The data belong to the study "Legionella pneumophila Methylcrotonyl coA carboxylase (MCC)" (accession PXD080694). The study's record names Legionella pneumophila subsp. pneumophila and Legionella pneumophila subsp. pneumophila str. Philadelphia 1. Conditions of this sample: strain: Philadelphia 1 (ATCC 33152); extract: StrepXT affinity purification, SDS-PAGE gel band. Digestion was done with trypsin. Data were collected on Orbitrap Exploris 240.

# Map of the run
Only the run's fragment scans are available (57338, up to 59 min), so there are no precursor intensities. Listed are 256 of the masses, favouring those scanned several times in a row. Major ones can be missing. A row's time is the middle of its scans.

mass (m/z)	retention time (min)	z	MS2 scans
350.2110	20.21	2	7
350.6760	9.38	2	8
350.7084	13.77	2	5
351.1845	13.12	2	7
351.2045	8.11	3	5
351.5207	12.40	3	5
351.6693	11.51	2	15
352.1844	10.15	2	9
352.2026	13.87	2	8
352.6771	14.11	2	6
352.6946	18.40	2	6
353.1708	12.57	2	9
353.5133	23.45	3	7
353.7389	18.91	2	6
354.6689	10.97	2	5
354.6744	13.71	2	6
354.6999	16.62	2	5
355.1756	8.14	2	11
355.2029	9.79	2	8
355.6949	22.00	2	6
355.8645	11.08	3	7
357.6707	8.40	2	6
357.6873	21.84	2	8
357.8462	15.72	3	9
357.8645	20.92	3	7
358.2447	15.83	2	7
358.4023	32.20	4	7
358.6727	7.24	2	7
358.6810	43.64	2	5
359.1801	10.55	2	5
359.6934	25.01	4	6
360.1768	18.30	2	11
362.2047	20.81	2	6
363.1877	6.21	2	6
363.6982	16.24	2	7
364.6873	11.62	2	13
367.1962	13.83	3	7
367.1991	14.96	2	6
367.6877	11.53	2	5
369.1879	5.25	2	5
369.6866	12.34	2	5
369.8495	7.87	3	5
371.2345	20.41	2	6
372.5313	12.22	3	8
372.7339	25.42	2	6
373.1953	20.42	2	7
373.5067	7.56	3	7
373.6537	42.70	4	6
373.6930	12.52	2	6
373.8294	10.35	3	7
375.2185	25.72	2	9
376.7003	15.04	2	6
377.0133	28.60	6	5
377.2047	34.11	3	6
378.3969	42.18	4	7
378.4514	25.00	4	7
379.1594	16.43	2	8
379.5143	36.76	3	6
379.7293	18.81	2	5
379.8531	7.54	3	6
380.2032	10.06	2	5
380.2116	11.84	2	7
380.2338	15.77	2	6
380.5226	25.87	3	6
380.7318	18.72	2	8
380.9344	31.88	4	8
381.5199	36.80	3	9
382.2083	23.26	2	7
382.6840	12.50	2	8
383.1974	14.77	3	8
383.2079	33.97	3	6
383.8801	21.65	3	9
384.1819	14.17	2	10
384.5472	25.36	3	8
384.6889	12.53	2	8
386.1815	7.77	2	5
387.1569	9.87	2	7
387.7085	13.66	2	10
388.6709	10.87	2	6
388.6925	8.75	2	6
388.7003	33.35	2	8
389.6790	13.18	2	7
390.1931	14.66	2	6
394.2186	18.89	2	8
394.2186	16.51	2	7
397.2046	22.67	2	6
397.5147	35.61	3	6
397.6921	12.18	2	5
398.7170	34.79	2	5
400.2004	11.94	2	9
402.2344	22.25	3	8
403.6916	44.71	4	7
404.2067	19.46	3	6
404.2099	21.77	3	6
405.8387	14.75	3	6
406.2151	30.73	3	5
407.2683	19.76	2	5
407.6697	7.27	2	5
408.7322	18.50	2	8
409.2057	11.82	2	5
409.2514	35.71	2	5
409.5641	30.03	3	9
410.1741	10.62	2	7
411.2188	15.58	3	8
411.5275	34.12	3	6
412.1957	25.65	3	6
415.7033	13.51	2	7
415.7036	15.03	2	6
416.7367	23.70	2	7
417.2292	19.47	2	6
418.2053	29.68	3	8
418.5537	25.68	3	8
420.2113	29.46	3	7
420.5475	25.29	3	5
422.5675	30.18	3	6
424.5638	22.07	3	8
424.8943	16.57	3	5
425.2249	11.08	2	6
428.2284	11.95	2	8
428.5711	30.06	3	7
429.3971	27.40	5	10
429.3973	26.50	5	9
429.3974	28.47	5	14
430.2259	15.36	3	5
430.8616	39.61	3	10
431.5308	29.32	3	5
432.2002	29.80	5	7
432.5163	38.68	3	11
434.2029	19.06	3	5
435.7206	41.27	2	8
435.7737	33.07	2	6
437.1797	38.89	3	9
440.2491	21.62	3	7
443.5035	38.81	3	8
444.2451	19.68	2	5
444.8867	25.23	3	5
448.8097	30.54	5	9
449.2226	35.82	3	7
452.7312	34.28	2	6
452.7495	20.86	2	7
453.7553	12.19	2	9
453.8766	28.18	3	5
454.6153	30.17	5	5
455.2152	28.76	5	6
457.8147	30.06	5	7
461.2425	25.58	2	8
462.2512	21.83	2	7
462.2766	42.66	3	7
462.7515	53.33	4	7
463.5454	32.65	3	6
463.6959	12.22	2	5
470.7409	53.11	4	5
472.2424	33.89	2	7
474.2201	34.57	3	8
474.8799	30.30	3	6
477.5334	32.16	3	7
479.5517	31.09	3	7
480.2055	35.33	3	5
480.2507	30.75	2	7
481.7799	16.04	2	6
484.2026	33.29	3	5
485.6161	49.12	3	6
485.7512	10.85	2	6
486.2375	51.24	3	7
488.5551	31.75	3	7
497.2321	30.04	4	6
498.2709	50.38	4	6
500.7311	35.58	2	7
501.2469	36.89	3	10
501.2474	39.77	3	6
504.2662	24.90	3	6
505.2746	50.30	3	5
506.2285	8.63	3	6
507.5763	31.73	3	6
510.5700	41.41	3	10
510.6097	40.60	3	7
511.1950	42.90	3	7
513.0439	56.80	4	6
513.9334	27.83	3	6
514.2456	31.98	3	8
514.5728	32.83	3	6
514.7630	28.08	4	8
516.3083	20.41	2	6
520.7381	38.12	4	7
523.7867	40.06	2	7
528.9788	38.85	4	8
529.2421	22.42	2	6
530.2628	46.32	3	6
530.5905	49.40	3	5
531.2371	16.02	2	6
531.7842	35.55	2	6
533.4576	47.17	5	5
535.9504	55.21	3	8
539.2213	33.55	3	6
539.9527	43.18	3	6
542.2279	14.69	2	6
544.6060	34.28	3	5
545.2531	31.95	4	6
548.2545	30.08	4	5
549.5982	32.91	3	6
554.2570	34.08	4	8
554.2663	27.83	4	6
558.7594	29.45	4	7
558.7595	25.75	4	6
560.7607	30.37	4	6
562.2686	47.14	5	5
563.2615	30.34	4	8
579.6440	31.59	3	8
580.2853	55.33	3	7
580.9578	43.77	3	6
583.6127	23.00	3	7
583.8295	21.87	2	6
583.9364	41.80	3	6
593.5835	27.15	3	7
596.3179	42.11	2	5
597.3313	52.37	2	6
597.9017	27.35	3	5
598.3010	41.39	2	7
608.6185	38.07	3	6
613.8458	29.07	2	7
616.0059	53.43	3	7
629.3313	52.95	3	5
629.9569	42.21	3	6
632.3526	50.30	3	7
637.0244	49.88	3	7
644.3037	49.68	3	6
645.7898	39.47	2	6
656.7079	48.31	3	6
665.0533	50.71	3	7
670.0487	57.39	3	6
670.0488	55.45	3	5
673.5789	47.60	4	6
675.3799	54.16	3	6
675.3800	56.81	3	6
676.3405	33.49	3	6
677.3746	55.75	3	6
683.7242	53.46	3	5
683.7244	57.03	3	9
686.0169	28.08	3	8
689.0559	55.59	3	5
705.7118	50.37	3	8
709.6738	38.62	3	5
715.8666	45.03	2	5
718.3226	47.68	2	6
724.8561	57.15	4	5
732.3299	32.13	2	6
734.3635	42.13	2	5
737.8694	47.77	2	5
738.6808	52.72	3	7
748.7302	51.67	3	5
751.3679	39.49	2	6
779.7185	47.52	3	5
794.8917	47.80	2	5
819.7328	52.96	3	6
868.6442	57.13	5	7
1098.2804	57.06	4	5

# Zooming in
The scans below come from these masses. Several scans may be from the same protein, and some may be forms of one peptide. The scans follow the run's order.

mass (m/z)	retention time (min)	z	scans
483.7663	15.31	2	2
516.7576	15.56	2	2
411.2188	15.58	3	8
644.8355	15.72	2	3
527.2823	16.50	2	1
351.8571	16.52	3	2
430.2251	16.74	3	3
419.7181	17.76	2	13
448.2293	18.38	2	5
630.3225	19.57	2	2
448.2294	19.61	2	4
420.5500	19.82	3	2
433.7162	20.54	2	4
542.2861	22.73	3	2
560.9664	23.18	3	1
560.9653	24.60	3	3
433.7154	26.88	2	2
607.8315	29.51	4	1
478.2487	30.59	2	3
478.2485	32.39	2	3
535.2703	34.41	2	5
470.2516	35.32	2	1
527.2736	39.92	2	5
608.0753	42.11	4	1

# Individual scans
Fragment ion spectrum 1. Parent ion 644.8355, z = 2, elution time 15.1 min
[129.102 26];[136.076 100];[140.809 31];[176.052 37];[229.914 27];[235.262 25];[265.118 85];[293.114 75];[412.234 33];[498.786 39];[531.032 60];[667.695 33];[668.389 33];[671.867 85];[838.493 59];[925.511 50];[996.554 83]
Marked peaks:
412.234	y4
668.389	y6
838.493	y8
925.511	y9
996.554	y10
498.786	y10 2+
293.114	b2
129.102	y1-H2O
265.118	a2
136.076	imm(Y)
Candidates:
* YEASGIAK(+57.02)HGAK, low
From: Propionyl CoA carboxylase beta subunit (lpg1827, Q5ZUH1), if the peptide is right

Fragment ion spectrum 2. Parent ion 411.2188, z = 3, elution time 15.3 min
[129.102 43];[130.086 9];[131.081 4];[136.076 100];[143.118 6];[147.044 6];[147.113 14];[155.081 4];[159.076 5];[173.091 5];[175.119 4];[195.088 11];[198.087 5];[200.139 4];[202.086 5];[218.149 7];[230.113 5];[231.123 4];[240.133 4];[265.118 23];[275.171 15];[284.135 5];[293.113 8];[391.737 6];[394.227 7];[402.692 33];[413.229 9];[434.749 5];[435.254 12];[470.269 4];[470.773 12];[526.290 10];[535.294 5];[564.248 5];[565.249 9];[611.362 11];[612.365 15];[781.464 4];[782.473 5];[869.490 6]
Marked peaks:
147.113	y1
218.149	y2
275.171	y3
611.362	y6
781.464	y8
434.749	y9 2+
470.269	y10 2+
293.113	b2
129.102	y1-H2O
130.086	y1-NH3
200.139	y2-H2O
265.118	a2
131.081	internal-AS-CO
159.076	internal-AS
195.088	internal-HG
136.076	imm(Y)
Candidates:
* YEASGIAKHGAK, very high
From: Propionyl CoA carboxylase beta subunit (lpg1827, Q5ZUH1)

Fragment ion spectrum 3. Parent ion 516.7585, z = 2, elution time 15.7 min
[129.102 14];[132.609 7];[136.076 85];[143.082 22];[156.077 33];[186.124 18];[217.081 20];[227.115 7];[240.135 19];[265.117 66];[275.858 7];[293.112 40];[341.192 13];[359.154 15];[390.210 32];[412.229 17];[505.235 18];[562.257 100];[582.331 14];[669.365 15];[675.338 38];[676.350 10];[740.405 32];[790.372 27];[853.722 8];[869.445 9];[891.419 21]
Against scan 2, this peptide measures about 199.13 Da lighter. Recurring here: scan 2's b2. Shifted by that mass: that scan's y6 to 412.229 (y4 here), y8 to 582.331 (y6 here).
Marked peaks:
341.192	y3
412.229	y4
582.331	y6
669.365	y7
740.405	y8
869.445	y9
293.112	b2
265.117	a2
136.076	imm(Y)
Candidates:
* YEASGIAKHG, very high
From: Propionyl CoA carboxylase beta subunit (lpg1827, Q5ZUH1)

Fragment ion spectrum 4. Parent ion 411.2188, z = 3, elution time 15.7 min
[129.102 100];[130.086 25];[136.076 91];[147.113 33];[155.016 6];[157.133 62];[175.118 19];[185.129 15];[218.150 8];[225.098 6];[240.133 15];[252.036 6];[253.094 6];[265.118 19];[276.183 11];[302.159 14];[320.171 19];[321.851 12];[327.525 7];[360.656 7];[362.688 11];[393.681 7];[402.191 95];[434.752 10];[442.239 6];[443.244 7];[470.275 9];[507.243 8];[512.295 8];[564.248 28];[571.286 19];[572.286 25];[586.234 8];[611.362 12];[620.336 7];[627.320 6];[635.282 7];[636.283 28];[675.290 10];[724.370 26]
Same precursor as scan 2 and at about the same time. Shared peaks include scan 2's y1, y2, y6, y9 2+ and y10 2+.
Marked peaks:
147.113	y1
218.150	y2
611.362	y6
434.752	y9 2+
470.275	y10 2+
129.102	y1-H2O
130.086	y1-NH3
265.118	a2
136.076	imm(Y)
Candidates:
* YEASGIAKHGAK, high
From: Propionyl CoA carboxylase beta subunit (lpg1827, Q5ZUH1)

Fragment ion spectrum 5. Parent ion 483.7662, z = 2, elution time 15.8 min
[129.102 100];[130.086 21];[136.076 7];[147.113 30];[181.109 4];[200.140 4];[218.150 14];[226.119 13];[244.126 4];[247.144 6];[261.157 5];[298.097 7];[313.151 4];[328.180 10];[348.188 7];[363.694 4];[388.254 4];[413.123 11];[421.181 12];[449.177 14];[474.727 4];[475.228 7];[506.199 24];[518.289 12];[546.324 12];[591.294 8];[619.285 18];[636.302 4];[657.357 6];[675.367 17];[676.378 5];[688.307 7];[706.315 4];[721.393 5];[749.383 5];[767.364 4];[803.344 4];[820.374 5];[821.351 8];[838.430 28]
Marked peaks:
147.113	y1
218.150	y2
388.254	y4
546.324	y6
675.367	y7
838.430	y8
636.302	b6
749.383	b7
129.102	y1-H2O
130.086	y1-NH3
200.140	y2-H2O
657.357	y7-H2O
136.076	imm(Y)
Candidates:
* KYEASGIAK, very high
From: Propionyl CoA carboxylase beta subunit (lpg1827, Q5ZUH1)

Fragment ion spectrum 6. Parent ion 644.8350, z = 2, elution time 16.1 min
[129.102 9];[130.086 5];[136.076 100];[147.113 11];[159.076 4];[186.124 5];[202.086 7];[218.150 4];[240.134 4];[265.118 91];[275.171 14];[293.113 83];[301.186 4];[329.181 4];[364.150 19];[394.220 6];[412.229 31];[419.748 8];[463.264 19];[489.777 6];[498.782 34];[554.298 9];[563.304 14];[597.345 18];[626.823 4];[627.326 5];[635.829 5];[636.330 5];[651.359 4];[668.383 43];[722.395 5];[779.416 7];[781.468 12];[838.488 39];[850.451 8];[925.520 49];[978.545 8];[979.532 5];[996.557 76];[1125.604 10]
Relative to scan 2, the neutral mass is about 57.02 Da heavier. Shared peaks include that scan's b2, y1, y2 and y3. Moved by the same mass, divided by the ion's charge: scan 2's y6 to 668.383, y8 to 838.488, y9 2+ to 463.264, y10 2+ to 498.782.
Marked peaks:
147.113	y1
218.150	y2
275.171	y3
412.229	y4
597.345	y5
668.383	y6
781.468	y7
838.488	y8
419.748	y8 2+
925.520	y9
463.264	y9 2+
996.557	y10
498.782	y10 2+
1125.604	y11
563.304	y11 2+
293.113	b2
364.150	b3
129.102	y1-H2O
130.086	y1-NH3
394.220	y4-H2O
651.359	y6-NH3
978.545	y10-H2O
979.532	y10-NH3
489.777	y10-H2O 2+
554.298	y11-H2O 2+
265.118	a2
635.829	precursor-H2O 2+
159.076	internal-AS
329.181	internal-ASGI
136.076	imm(Y)
636.330	precursor-H2O 2+ isotope
Candidates:
* YEASGIAK(+57.02)HGAK, moderate
From: Propionyl CoA carboxylase beta subunit (lpg1827, Q5ZUH1), if the peptide is right

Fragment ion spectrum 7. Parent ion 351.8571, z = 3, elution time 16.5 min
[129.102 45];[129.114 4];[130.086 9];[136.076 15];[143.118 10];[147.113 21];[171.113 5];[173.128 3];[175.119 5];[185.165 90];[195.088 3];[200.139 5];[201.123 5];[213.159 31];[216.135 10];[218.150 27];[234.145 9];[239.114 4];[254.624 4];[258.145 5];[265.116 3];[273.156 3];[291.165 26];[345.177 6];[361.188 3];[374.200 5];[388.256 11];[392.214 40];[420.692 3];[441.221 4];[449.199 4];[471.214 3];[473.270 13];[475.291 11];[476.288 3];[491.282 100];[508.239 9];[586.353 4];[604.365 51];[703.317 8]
Against scan 5, this peptide measures about 87.03 Da heavier. Recurring here: that scan's y1, y2 and y4.
Marked peaks:
147.113	y1
218.150	y2
388.256	y4
475.291	y5
216.135	b2
508.239	b4
254.624	b4 2+
129.102	y1-H2O
130.086	y1-NH3
200.139	y2-H2O
201.123	y2-NH3
361.188	b3-H2O
136.076	imm(Y)
Candidates:
* SKYEASGIAK, very high
From: Propionyl CoA carboxylase beta subunit (lpg1827, Q5ZUH1)

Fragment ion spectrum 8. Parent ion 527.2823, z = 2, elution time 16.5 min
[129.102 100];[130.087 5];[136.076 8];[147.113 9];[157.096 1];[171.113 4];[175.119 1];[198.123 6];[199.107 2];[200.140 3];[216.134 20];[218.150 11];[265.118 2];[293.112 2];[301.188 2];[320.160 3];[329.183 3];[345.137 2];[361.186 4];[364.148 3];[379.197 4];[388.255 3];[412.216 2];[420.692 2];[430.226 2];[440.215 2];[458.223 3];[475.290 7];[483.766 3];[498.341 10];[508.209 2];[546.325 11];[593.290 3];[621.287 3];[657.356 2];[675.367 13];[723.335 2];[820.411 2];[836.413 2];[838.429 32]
The same neutral mass as scan 7, at another charge and at about the same time. Shared peaks include that scan's b2, y1, y2, y4 and y5.
Marked peaks:
147.113	y1
218.150	y2
388.255	y4
475.290	y5
546.325	y6
675.367	y7
838.429	y8
483.766	y9 2+
216.134	b2
379.197	b3
723.335	b7
836.413	b8
129.102	y1-H2O
130.087	y1-NH3
200.140	y2-H2O
657.356	y7-H2O
329.183	y7-H2O 2+
198.123	b2-H2O
199.107	b2-NH3
361.186	b3-H2O
171.113	internal-GI
265.118	internal-YE-CO
293.112	internal-YE
345.137	internal-EASG
364.148	internal-YEA
136.076	imm(Y)
Candidates:
* SKYEASGIAK, very high
From: Propionyl CoA carboxylase beta subunit (lpg1827, Q5ZUH1)

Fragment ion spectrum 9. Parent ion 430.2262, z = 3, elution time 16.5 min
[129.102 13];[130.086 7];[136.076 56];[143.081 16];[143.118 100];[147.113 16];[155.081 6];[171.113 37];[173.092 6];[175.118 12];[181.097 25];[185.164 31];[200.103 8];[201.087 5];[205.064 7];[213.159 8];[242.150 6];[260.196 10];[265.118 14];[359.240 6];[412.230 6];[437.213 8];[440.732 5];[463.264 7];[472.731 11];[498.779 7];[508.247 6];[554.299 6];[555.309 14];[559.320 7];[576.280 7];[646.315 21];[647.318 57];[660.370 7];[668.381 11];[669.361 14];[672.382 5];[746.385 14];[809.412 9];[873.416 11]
Marked peaks:
147.113	y1
412.230	y4
668.381	y6
463.264	y9 2+
498.779	y10 2+
129.102	y1-H2O
130.086	y1-NH3
554.299	y11-H2O 2+
265.118	a2
242.150	internal-GIA
136.076	imm(Y)
Candidates:
* YEASGIAK(+57.02)HGAK, low
From: Propionyl CoA carboxylase beta subunit (lpg1827, Q5ZUH1), if the peptide is right

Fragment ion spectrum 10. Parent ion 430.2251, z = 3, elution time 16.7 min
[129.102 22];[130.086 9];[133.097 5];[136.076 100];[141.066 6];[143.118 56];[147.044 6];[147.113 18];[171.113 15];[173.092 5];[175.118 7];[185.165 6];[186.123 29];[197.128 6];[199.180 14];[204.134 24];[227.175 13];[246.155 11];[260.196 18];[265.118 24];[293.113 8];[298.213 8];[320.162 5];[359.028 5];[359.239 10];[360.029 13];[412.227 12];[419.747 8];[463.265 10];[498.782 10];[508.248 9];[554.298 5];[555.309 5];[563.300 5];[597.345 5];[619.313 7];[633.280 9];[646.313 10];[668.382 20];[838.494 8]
Against scan 2, the neutral mass is about 57.02 Da heavier. Shared peaks include that scan's b2 and y1. Moved by the same mass, divided by the ion's charge: scan 2's y6 to 668.382, y8 to 838.494, y9 2+ to 463.265, y10 2+ to 498.782.
Marked peaks:
147.113	y1
412.227	y4
597.345	y5
668.382	y6
838.494	y8
419.747	y8 2+
463.265	y9 2+
498.782	y10 2+
563.300	y11 2+
293.113	b2
129.102	y1-H2O
130.086	y1-NH3
554.298	y11-H2O 2+
265.118	a2
143.118	internal-GI-CO
171.113	internal-GI
136.076	imm(Y)
Candidates:
* YEASGIAK(+57.02)HGAK, high
From: Propionyl CoA carboxylase beta subunit (lpg1827, Q5ZUH1)

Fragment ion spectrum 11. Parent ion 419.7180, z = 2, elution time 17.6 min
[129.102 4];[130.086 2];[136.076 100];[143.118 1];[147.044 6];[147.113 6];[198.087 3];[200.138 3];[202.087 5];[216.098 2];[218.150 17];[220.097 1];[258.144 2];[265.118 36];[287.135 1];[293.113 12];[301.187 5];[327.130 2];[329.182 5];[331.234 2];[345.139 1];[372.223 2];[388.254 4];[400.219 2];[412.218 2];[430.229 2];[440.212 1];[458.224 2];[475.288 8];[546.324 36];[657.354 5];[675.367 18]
Compared with scan 5, the neutral mass is about 128.10 Da lighter. Recurring here: that scan's y1, y2, y4, y6 and y7.
Marked peaks:
147.113	y1
218.150	y2
331.234	y3
388.254	y4
475.288	y5
546.324	y6
675.367	y7
293.113	b2
129.102	y1-H2O
130.086	y1-NH3
200.138	y2-H2O
657.354	y7-H2O
329.182	y7-H2O 2+
265.118	a2
198.087	internal-ASG-H2O
216.098	internal-ASG
258.144	internal-SGI
345.139	internal-EASG
136.076	imm(Y)
Candidates:
* YEASGIAK, very high
From: Propionyl CoA carboxylase beta subunit (lpg1827, Q5ZUH1)

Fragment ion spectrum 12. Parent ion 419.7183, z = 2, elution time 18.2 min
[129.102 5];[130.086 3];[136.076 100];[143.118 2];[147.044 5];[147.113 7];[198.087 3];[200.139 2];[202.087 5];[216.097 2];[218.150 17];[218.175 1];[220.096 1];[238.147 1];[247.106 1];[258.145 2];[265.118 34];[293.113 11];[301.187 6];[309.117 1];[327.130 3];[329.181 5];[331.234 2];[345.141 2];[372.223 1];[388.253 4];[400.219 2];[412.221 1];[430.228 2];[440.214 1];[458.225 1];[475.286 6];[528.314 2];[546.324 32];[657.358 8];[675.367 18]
Same precursor as scan 11. Shared peaks include that scan's b2, y1, y2, y3, y4, y5, y6 and y7.
Marked peaks:
147.113	y1
218.150	y2
331.234	y3
388.253	y4
475.286	y5
238.147	y5 2+
546.324	y6
675.367	y7
293.113	b2
129.102	y1-H2O
130.086	y1-NH3
200.139	y2-H2O
528.314	y6-H2O
657.358	y7-H2O
329.181	y7-H2O 2+
265.118	a2
198.087	internal-ASG-H2O
216.097	internal-ASG
258.145	internal-SGI
345.141	internal-EASG
136.076	imm(Y)
Candidates:
* YEASGIAK, very high
From: Propionyl CoA carboxylase beta subunit (lpg1827, Q5ZUH1)

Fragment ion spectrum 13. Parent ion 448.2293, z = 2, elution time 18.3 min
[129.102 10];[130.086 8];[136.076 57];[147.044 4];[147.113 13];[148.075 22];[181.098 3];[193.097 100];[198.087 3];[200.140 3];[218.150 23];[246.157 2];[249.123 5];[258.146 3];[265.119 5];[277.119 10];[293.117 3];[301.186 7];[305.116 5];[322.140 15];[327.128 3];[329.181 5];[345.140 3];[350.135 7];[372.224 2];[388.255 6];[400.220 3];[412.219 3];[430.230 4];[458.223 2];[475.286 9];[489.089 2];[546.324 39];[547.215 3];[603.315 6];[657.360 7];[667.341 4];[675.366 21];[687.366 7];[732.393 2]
Relative to scan 12, the neutral mass is about 57.02 Da heavier. The peaks in common include that scan's y1, y2, y4, y5, y6 and y7. Moved by the same mass: that scan's b2 to 350.135.
Marked peaks:
147.113	y1
218.150	y2
388.255	y4
475.286	y5
546.324	y6
675.366	y7
350.135	b2
129.102	y1-H2O
130.086	y1-NH3
200.140	y2-H2O
657.360	y7-H2O
329.181	y7-H2O 2+
547.215	b5-H2O
193.097	a1
322.140	a2
258.146	internal-SGI
345.140	internal-EASG
136.076	imm(Y)
Candidates:
* (+57.02)-YEASGIAK, moderate
From: Propionyl CoA carboxylase beta subunit (lpg1827, Q5ZUH1), if the peptide is right

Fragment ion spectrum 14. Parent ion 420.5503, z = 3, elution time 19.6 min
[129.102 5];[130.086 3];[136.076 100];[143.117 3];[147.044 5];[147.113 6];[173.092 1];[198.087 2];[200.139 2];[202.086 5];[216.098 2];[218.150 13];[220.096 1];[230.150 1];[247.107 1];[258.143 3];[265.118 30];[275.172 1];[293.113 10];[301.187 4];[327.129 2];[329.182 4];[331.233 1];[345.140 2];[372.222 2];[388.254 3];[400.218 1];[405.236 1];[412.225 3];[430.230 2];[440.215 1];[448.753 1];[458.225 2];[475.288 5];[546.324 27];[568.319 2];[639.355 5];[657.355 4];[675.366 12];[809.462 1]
Relative to scan 2, this peptide measures about 27.99 Da heavier. Recurring here: scan 2's b2, y1, y2 and y3. Moved by the same mass, divided by the ion's charge: scan 2's y6 to 639.355, y8 to 809.462, y9 2+ to 448.753.
Marked peaks:
147.113	y1
218.150	y2
275.172	y3
568.319	y5
639.355	y6
809.462	y8
405.236	y8 2+
448.753	y9 2+
293.113	b2
129.102	y1-H2O
130.086	y1-NH3
200.139	y2-H2O
258.143	y3-NH3
265.118	a2
198.087	internal-ASG-H2O
216.098	internal-ASG
329.182	internal-ASGI
345.140	internal-EASG
136.076	imm(Y)
Candidates:
* YEASGIAK(+27.99)HGAK, high
From: Propionyl CoA carboxylase beta subunit (lpg1827, Q5ZUH1)

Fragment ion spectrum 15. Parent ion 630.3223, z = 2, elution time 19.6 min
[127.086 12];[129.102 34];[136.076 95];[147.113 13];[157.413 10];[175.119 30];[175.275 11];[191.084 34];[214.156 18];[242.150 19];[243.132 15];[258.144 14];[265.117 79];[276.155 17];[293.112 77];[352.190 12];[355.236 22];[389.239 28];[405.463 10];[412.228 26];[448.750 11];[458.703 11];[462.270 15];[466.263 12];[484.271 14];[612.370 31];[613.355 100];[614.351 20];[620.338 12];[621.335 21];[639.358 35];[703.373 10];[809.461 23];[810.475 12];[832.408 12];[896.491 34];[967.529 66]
The same neutral mass as scan 14, at another charge and at about the same time. The peaks in common include scan 14's b2, y1, y6, y8 and y9 2+.
Marked peaks:
147.113	y1
412.228	y4
639.358	y6
809.461	y8
896.491	y9
448.750	y9 2+
967.529	y10
484.271	y10 2+
293.112	b2
129.102	y1-H2O
258.144	y3-NH3
265.117	a2
242.150	internal-GIA
136.076	imm(Y)
Candidates:
* YEASGIAK(+27.99)HGAK, high
From: Propionyl CoA carboxylase beta subunit (lpg1827, Q5ZUH1)

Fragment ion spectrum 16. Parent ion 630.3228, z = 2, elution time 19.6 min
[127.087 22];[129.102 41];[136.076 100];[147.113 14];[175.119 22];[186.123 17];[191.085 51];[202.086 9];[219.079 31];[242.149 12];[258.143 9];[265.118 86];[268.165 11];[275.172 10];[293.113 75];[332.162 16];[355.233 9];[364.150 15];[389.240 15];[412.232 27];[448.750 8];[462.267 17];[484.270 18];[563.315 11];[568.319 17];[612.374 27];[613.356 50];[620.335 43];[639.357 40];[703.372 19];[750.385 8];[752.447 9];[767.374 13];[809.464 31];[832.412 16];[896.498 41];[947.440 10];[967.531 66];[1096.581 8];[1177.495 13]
Same precursor as scan 15 and at about the same time. Recurring here: that scan's y1, y4, y6, y8, y9, y9 2+, y10 and y10 2+.
Marked peaks:
147.113	y1
275.172	y3
412.232	y4
568.319	y5
639.357	y6
752.447	y7
809.464	y8
896.498	y9
448.750	y9 2+
967.531	y10
484.270	y10 2+
1096.581	y11
293.113	b2
364.150	b3
129.102	y1-H2O
258.143	y3-NH3
265.118	a2
242.149	internal-GIA
136.076	imm(Y)
Candidates:
* YEASGIAK(+27.99)HGAK, high
From: Propionyl CoA carboxylase beta subunit (lpg1827, Q5ZUH1)

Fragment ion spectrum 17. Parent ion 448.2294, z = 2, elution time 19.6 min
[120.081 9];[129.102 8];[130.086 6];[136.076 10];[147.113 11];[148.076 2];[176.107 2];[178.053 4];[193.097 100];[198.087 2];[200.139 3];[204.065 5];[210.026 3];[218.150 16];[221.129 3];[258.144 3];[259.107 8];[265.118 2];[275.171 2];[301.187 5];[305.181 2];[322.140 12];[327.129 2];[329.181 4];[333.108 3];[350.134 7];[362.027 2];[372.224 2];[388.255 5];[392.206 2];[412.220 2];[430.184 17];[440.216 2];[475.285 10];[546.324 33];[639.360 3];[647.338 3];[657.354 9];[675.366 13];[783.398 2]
Relative to scan 12, this peptide measures about 57.02 Da heavier. Recurring here: that scan's y1, y2, y4, y5, y6 and y7. Shifted by that mass: that scan's b2 to 350.134.
Marked peaks:
147.113	y1
218.150	y2
388.255	y4
475.285	y5
546.324	y6
675.366	y7
350.134	b2
129.102	y1-H2O
130.086	y1-NH3
200.139	y2-H2O
657.354	y7-H2O
329.181	y7-H2O 2+
193.097	a1
322.140	a2
258.144	internal-SGI
136.076	imm(Y)
Candidates:
* (+57.02)-YEASGIAK, moderate
From: Propionyl CoA carboxylase beta subunit (lpg1827, Q5ZUH1), if the peptide is right

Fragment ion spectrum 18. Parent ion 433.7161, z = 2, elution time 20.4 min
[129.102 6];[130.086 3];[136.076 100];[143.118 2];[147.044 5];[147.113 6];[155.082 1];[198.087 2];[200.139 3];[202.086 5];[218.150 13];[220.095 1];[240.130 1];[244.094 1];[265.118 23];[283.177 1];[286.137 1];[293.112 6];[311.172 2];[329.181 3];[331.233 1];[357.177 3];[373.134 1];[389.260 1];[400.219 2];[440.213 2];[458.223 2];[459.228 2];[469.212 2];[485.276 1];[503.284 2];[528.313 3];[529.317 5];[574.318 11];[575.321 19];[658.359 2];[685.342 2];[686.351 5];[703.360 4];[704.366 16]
Compared with scan 12, this peptide measures about 28.00 Da heavier. The peaks in common include scan 12's b2, y1, y2 and y3. Moved by the same mass: scan 12's y5 to 503.284, y6 to 574.318, y7 to 703.360.
Marked peaks:
147.113	y1
218.150	y2
331.233	y3
503.284	y5
574.318	y6
703.360	y7
293.112	b2
129.102	y1-H2O
130.086	y1-NH3
200.139	y2-H2O
265.118	a2
244.094	internal-AS(+27.99)G
286.137	internal-S(+27.99)GI
357.177	internal-AS(+27.99)GI
373.134	internal-EAS(+27.99)G
136.076	imm(Y)
Candidates:
* YEAS(+27.99)GIAK, high
From: Propionyl CoA carboxylase beta subunit (lpg1827, Q5ZUH1)

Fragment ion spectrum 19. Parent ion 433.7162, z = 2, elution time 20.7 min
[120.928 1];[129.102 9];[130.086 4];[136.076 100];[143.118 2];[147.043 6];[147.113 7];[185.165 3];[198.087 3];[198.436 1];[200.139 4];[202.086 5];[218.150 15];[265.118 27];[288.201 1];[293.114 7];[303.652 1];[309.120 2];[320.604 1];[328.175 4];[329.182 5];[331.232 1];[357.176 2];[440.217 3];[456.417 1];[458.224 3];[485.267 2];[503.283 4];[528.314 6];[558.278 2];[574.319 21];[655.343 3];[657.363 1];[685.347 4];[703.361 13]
The same precursor as scan 18 and at about the same time. Recurring here: that scan's b2, y1, y2, y3, y5, y6 and y7.
Marked peaks:
147.113	y1
218.150	y2
331.232	y3
503.283	y5
574.319	y6
703.361	y7
293.114	b2
129.102	y1-H2O
130.086	y1-NH3
200.139	y2-H2O
485.267	y5-H2O
685.347	y7-H2O
265.118	a2
357.176	internal-AS(+27.99)GI
136.076	imm(Y)
Candidates:
* YEAS(+27.99)GIAK, high
From: Propionyl CoA carboxylase beta subunit (lpg1827, Q5ZUH1)

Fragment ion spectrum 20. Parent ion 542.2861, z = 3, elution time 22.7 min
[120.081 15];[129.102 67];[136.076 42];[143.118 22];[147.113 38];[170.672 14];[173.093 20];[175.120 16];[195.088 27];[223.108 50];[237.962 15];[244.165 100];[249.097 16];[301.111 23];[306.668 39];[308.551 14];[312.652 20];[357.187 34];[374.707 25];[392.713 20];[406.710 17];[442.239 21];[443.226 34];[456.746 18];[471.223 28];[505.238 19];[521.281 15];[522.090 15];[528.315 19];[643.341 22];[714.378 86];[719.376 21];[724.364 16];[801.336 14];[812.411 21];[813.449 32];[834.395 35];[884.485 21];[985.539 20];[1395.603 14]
Marked peaks:
147.113	y1
244.165	y2
528.315	y5
643.341	y6
714.378	y7
813.449	y8
884.485	y9
985.539	y10
195.088	b2
812.411	b8
406.710	b8 2+
129.102	y1-H2O
Candidates:
* HGAKM(+15.99)VTAVAN(+0.98)ANVPK, high
From: Propionyl CoA carboxylase beta subunit (lpg1827, Q5ZUH1)

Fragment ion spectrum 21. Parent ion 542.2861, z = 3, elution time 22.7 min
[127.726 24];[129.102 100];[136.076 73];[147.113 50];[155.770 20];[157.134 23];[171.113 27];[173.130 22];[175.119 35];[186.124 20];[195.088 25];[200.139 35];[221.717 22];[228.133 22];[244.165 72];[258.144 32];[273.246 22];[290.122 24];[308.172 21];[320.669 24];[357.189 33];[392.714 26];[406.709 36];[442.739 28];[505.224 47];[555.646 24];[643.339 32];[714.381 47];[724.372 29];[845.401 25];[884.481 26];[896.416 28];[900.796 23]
Marked peaks:
147.113	y1
244.165	y2
643.339	y6
714.381	y7
884.481	y9
442.739	y9 2+
195.088	b2
320.669	b6 2+
406.709	b8 2+
129.102	y1-H2O
Candidates:
* HGAKM(+15.99)VTAVAN(+0.98)ANVPK, low
* HGAKM(+15.99)VTAVANAN(+0.98)VPK, low
Positional isomers that this scan does not fully resolve.
From: Propionyl CoA carboxylase beta subunit (lpg1827, Q5ZUH1)

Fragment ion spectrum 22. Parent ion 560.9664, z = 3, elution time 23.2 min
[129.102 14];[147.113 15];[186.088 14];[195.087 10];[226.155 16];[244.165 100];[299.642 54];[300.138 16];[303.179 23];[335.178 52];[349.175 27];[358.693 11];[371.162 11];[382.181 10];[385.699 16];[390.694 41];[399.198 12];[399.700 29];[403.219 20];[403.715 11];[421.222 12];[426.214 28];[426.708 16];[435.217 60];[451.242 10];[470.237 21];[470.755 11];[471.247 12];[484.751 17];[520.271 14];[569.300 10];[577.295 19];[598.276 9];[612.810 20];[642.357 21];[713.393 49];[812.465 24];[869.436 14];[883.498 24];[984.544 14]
Relative to scan 20, the neutral mass is about 56.04 Da heavier. Shared peaks include that scan's b2, y1 and y2.
Marked peaks:
147.113	y1
244.165	y2
642.357	y6
713.393	y7
812.465	y8
883.498	y9
984.544	y10
195.087	b2
451.242	b4
598.276	b5
299.642	b5 2+
349.175	b6 2+
399.700	b7 2+
869.436	b8
435.217	b8 2+
484.751	b9 2+
520.271	b10 2+
577.295	b11 2+
612.810	b12 2+
129.102	y1-H2O
226.155	y2-H2O
390.694	b7-H2O 2+
426.214	b8-H2O 2+
426.708	b8-NH3 2+
186.088	internal-AN
399.198	internal-NANV
Candidates:
* HGAK(+57.02)M(+15.99)VTAVANANVPK, low
* H(+57.02)GAKM(+15.99)VTAVANANVPK, very low
* (+57.02)-HGAKM(+15.99)VTAVANANVPK, very low
Positional isomers that this scan does not fully resolve.
From: Propionyl CoA carboxylase beta subunit (lpg1827, Q5ZUH1), if the peptide is right

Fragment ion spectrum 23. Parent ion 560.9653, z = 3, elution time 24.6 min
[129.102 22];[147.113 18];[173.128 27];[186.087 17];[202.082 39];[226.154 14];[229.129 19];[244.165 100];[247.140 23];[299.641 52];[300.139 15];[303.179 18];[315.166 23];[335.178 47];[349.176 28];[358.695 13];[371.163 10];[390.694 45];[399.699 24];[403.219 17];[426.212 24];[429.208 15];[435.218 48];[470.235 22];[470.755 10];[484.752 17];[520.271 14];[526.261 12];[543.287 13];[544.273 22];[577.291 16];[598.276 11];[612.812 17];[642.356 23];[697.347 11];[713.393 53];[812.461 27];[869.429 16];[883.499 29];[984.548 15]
Marked peaks:
147.113	y1
244.165	y2
642.356	y6
713.393	y7
812.461	y8
883.499	y9
984.548	y10
598.276	b5
299.641	b5 2+
697.347	b6
349.176	b6 2+
399.699	b7 2+
869.429	b8
435.218	b8 2+
484.752	b9 2+
520.271	b10 2+
577.291	b11 2+
612.812	b12 2+
129.102	y1-H2O
226.154	y2-H2O
390.694	b7-H2O 2+
426.212	b8-H2O 2+
186.087	internal-AN
Candidates:
* HGAK(+57.02)M(+15.99)VTAVANANVPK, low
* H(+57.02)GAKM(+15.99)VTAVANANVPK, very low
* (+57.02)-HGAKM(+15.99)VTAVANANVPK, very low
Positional isomers that this scan does not fully resolve.
From: Propionyl CoA carboxylase beta subunit (lpg1827, Q5ZUH1), if the peptide is right

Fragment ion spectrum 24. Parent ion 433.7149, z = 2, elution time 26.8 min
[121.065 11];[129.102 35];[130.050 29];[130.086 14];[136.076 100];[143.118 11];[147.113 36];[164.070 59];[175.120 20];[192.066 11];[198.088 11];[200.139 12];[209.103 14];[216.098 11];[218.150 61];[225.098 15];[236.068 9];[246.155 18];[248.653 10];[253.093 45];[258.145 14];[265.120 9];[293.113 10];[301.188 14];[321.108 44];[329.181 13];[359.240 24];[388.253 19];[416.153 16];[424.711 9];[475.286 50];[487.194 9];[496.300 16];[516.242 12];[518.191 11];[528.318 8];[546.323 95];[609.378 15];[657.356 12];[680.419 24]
Relative to scan 12, the neutral mass is about 27.99 Da heavier. The peaks in common include that scan's y1, y2, y4, y5 and y6. Moved by the same mass: scan 12's b2 to 321.108.
Marked peaks:
147.113	y1
218.150	y2
388.253	y4
475.286	y5
546.323	y6
192.066	b1
321.108	b2
129.102	y1-H2O
130.086	y1-NH3
200.139	y2-H2O
528.318	y6-H2O
657.356	y7-H2O
329.181	y7-H2O 2+
518.191	b5-H2O
164.070	a1
293.113	a2
424.711	precursor-H2O 2+
198.088	internal-ASG-H2O
216.098	internal-ASG
258.145	internal-SGI
136.076	imm(Y)
Candidates:
* (+27.99)-YEASGIAK, high
From: Propionyl CoA carboxylase beta subunit (lpg1827, Q5ZUH1)

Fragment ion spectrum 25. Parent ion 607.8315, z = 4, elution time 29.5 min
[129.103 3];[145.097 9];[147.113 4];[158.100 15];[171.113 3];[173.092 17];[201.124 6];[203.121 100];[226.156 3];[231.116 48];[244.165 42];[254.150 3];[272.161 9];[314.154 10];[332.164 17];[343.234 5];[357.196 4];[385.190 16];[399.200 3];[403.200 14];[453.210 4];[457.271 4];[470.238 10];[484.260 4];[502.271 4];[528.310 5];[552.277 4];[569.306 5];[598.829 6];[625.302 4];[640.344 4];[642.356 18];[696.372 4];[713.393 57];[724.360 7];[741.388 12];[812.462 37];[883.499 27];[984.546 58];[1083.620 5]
Marked peaks:
147.113	y1
244.165	y2
343.234	y3
528.310	y5
642.356	y6
713.393	y7
812.462	y8
883.499	y9
984.546	y10
1083.620	y11
129.103	y1-H2O
226.156	y2-H2O
696.372	y7-NH3
484.260	y10-NH3 2+
598.829	y12-H2O 2+
470.238	b9-H2O 2+
145.097	internal-TA-CO
171.113	internal-GI
173.092	internal-TA
201.124	internal-VT
203.121	internal-MV-CO
231.116	internal-MV
254.150	internal-VTA-H2O
272.161	internal-VTA
314.154	internal-MVT-H2O
332.164	internal-MVT
399.200	internal-NANV
403.200	internal-MVTA
Candidates:
* YEASGIAKHGAKMVTAVANANVPK isolated at M+1, high
From: Propionyl CoA carboxylase beta subunit (lpg1827, Q5ZUH1)

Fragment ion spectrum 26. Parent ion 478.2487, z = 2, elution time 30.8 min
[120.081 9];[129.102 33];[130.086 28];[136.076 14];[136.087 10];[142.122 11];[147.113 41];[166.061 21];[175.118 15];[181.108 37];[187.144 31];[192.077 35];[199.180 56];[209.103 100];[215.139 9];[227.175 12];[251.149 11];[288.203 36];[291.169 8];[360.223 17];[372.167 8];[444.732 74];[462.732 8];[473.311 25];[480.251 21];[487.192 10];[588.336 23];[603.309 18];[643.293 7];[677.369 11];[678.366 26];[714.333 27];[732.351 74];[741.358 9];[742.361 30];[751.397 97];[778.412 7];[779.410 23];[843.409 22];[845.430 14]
Marked peaks:
147.113	y1
291.169	y3
741.358	y7
215.139	b2
129.102	y1-H2O
130.086	y1-NH3
778.412	y8-CH4SO
187.144	a2
120.081	imm(F)
Candidates:
* ITGFM(+15.99)VGSK, low
From: Propionyl CoA carboxylase beta subunit (lpg1827, Q5ZUH1), if the peptide is right

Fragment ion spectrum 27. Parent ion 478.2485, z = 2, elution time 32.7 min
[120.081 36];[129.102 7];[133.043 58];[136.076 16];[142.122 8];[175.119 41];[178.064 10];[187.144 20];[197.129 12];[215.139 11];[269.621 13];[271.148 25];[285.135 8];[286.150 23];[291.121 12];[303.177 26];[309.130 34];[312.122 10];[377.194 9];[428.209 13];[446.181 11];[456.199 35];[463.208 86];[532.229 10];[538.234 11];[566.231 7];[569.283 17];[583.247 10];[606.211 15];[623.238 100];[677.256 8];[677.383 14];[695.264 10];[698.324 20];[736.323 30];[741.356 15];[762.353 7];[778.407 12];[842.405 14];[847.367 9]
Marked peaks:
741.356	y7
842.405	y8
215.139	b2
129.102	y1-H2O
778.407	y8-CH4SO
197.129	b2-H2O
187.144	a2
120.081	imm(F)
Candidates:
* ITGFM(+15.99)VGSK, low
From: Propionyl CoA carboxylase beta subunit (lpg1827, Q5ZUH1), if the peptide is right

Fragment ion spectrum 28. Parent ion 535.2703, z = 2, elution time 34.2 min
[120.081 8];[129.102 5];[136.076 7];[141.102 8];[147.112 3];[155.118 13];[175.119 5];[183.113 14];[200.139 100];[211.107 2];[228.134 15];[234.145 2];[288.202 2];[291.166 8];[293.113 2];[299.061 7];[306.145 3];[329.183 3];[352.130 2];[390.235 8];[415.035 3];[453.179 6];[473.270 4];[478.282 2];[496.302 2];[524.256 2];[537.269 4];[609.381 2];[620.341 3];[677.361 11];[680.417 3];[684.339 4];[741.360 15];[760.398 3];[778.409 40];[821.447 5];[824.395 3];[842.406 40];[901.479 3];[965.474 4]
Marked peaks:
147.112	y1
234.145	y2
291.166	y3
390.235	y4
537.269	y5
684.339	y6
741.360	y7
842.406	y8
228.134	b2
329.183	b3
129.102	y1-H2O
473.270	y5-CH4SO
620.341	y6-CH4SO
677.361	y7-CH4SO
778.409	y8-CH4SO
824.395	y8-H2O
211.107	b2-NH3
200.139	a2
306.145	internal-TGF
352.130	internal-GFM(+15.99)
453.179	internal-TGFM(+15.99)
120.081	imm(F)
Candidates:
* NITGFM(+15.99)VGSK, very high
From: Propionyl CoA carboxylase beta subunit (lpg1827, Q5ZUH1)

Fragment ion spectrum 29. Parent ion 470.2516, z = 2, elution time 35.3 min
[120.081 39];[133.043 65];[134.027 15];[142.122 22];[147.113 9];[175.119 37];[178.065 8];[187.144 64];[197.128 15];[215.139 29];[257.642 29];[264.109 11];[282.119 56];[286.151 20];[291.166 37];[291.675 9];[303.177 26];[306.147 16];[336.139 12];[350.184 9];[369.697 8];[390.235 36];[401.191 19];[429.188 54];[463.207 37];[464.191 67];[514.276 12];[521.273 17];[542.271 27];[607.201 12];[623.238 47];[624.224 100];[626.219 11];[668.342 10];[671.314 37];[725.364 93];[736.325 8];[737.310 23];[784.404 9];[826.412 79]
Against scan 28, the neutral mass is about 130.04 Da lighter. Shared peaks include scan 28's y1, y3 and y4.
Marked peaks:
147.113	y1
291.166	y3
390.235	y4
521.273	y5
668.342	y6
725.364	y7
826.412	y8
215.139	b2
197.128	b2-H2O
187.144	a2
306.147	internal-TGF
336.139	internal-GFM
120.081	imm(F)
Candidates:
* ITGFMVGSK, very high
From: Propionyl CoA carboxylase beta subunit (lpg1827, Q5ZUH1)

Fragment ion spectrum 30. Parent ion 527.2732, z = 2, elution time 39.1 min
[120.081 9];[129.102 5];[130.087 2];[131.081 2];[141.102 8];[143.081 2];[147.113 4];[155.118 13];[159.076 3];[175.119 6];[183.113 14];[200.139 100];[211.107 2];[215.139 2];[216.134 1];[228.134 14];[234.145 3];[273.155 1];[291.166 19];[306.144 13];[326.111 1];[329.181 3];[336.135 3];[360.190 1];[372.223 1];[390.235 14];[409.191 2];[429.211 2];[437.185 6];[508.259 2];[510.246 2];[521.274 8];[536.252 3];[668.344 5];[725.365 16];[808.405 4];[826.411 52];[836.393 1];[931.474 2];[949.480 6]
Against scan 28, this peptide measures about 15.99 Da lighter. The peaks in common include scan 28's b2, b3, y1, y2, y3 and y4. Moved by the same mass: that scan's y5 to 521.274, y6 to 668.344, y7 to 725.365, y8 to 826.411.
Marked peaks:
147.113	y1
234.145	y2
291.166	y3
390.235	y4
521.274	y5
668.344	y6
725.365	y7
826.411	y8
228.134	b2
329.181	b3
129.102	y1-H2O
130.087	y1-NH3
216.134	y2-H2O
273.155	y3-H2O
372.223	y4-H2O
808.405	y8-H2O
211.107	b2-NH3
200.139	a2
131.081	internal-TG-CO
159.076	internal-TG
215.139	internal-IT
306.144	internal-TGF
336.135	internal-GFM
437.185	internal-TGFM
120.081	imm(F)
Candidates:
* NITGFMVGSK, very high
From: Propionyl CoA carboxylase beta subunit (lpg1827, Q5ZUH1)

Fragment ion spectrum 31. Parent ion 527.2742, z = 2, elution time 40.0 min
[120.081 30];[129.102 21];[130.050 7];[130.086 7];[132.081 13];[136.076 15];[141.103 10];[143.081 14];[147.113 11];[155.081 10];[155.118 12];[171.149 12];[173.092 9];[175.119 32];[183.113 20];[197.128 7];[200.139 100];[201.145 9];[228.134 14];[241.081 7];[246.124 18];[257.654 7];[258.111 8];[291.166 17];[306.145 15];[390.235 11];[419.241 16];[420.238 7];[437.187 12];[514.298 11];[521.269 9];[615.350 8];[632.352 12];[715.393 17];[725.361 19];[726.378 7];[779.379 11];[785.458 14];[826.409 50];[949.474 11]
The same precursor as scan 30. Shared peaks include that scan's b2, y1, y3, y4, y7 and y8.
Marked peaks:
147.113	y1
291.166	y3
390.235	y4
725.361	y7
826.409	y8
228.134	b2
129.102	y1-H2O
130.086	y1-NH3
200.139	a2
306.145	internal-TGF
437.187	internal-TGFM
120.081	imm(F)
Candidates:
* NITGFMVGSK, very high
From: Propionyl CoA carboxylase beta subunit (lpg1827, Q5ZUH1)

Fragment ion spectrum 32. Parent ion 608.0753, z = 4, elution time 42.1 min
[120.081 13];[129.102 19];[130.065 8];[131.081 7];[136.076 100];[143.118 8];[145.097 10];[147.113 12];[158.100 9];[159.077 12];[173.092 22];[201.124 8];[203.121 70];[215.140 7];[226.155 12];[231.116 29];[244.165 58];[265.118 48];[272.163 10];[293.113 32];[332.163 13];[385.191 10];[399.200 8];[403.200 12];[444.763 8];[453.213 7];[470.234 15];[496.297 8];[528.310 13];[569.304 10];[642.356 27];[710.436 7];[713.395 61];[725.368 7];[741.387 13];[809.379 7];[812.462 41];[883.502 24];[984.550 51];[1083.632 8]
Marked peaks:
147.113	y1
244.165	y2
528.310	y5
642.356	y6
713.395	y7
812.462	y8
883.502	y9
984.550	y10
293.113	b2
129.102	y1-H2O
226.155	y2-H2O
470.234	b9-H2O 2+
265.118	a2
131.081	internal-AS-CO
145.097	internal-TA-CO
159.077	internal-AS
173.092	internal-TA
201.124	internal-VT
203.121	internal-MV-CO
231.116	internal-MV
272.163	internal-VTA
332.163	internal-MVT
399.200	internal-NANV
403.200	internal-MVTA
136.076	imm(Y)
Candidates:
* YEASGIAKHGAKMVTAVANANVPK isolated at M+2, high
From: Propionyl CoA carboxylase beta subunit (lpg1827, Q5ZUH1)

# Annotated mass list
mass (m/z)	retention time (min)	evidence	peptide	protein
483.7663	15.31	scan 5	KYEASGIAK	Propionyl CoA carboxylase beta subunit (Q5ZUH1)
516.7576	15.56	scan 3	YEASGIAKHG	Propionyl CoA carboxylase beta subunit (Q5ZUH1)
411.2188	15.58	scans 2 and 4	YEASGIAKHGAK	Propionyl CoA carboxylase beta subunit (Q5ZUH1)
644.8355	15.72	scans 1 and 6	YEASGIAK(+57.02)HGAK (uncertain)	Propionyl CoA carboxylase beta subunit (Q5ZUH1), if the peptide is right
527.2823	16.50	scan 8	SKYEASGIAK	Propionyl CoA carboxylase beta subunit (Q5ZUH1)
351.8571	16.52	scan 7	SKYEASGIAK	Propionyl CoA carboxylase beta subunit (Q5ZUH1)
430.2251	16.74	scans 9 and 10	YEASGIAK(+57.02)HGAK	Propionyl CoA carboxylase beta subunit (Q5ZUH1)
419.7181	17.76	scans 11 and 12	YEASGIAK	Propionyl CoA carboxylase beta subunit (Q5ZUH1)
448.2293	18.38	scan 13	(+57.02)-YEASGIAK (uncertain)	Propionyl CoA carboxylase beta subunit (Q5ZUH1), if the peptide is right
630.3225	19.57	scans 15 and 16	YEASGIAK(+27.99)HGAK	Propionyl CoA carboxylase beta subunit (Q5ZUH1)
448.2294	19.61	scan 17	(+57.02)-YEASGIAK (uncertain)	Propionyl CoA carboxylase beta subunit (Q5ZUH1), if the peptide is right
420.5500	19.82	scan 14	YEASGIAK(+27.99)HGAK	Propionyl CoA carboxylase beta subunit (Q5ZUH1)
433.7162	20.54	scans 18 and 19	YEAS(+27.99)GIAK	Propionyl CoA carboxylase beta subunit (Q5ZUH1)
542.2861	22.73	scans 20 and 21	HGAKM(+15.99)VTAVAN(+0.98)ANVPK	Propionyl CoA carboxylase beta subunit (Q5ZUH1)
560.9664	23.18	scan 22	HGAK(+57.02)M(+15.99)VTAVANANVPK (uncertain)	Propionyl CoA carboxylase beta subunit (Q5ZUH1), if the peptide is right
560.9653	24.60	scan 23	HGAK(+57.02)M(+15.99)VTAVANANVPK (only a guess)	Propionyl CoA carboxylase beta subunit (Q5ZUH1), if the peptide is right
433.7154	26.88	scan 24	(+27.99)-YEASGIAK	Propionyl CoA carboxylase beta subunit (Q5ZUH1)
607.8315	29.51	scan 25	YEASGIAKHGAKMVTAVANANVPK isolated at M+1	Propionyl CoA carboxylase beta subunit (Q5ZUH1)
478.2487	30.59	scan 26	ITGFM(+15.99)VGSK (only a guess)	Propionyl CoA carboxylase beta subunit (Q5ZUH1), if the peptide is right
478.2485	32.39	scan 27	ITGFM(+15.99)VGSK (only a guess)	Propionyl CoA carboxylase beta subunit (Q5ZUH1), if the peptide is right
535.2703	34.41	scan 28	NITGFM(+15.99)VGSK	Propionyl CoA carboxylase beta subunit (Q5ZUH1)
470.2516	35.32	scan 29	ITGFMVGSK	Propionyl CoA carboxylase beta subunit (Q5ZUH1)
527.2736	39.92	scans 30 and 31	NITGFMVGSK	Propionyl CoA carboxylase beta subunit (Q5ZUH1)
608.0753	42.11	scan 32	YEASGIAKHGAKMVTAVANANVPK isolated at M+2	Propionyl CoA carboxylase beta subunit (Q5ZUH1)

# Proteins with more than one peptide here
- Scans 2, 3, 4, 5, 7, 8, 10, 11, 12, 14, 15, 16, 18, 19, 20, 21, 24, 25, 28, 29, 30, 31 and 32: 9 peptides of Propionyl CoA carboxylase beta subunit (lpg1827, Q5ZUH1). These scans cover residues 375-408 of its 535 residues. Scans 1, 6, 9, 13, 17, 22, 23, 26 and 27 may belong here too.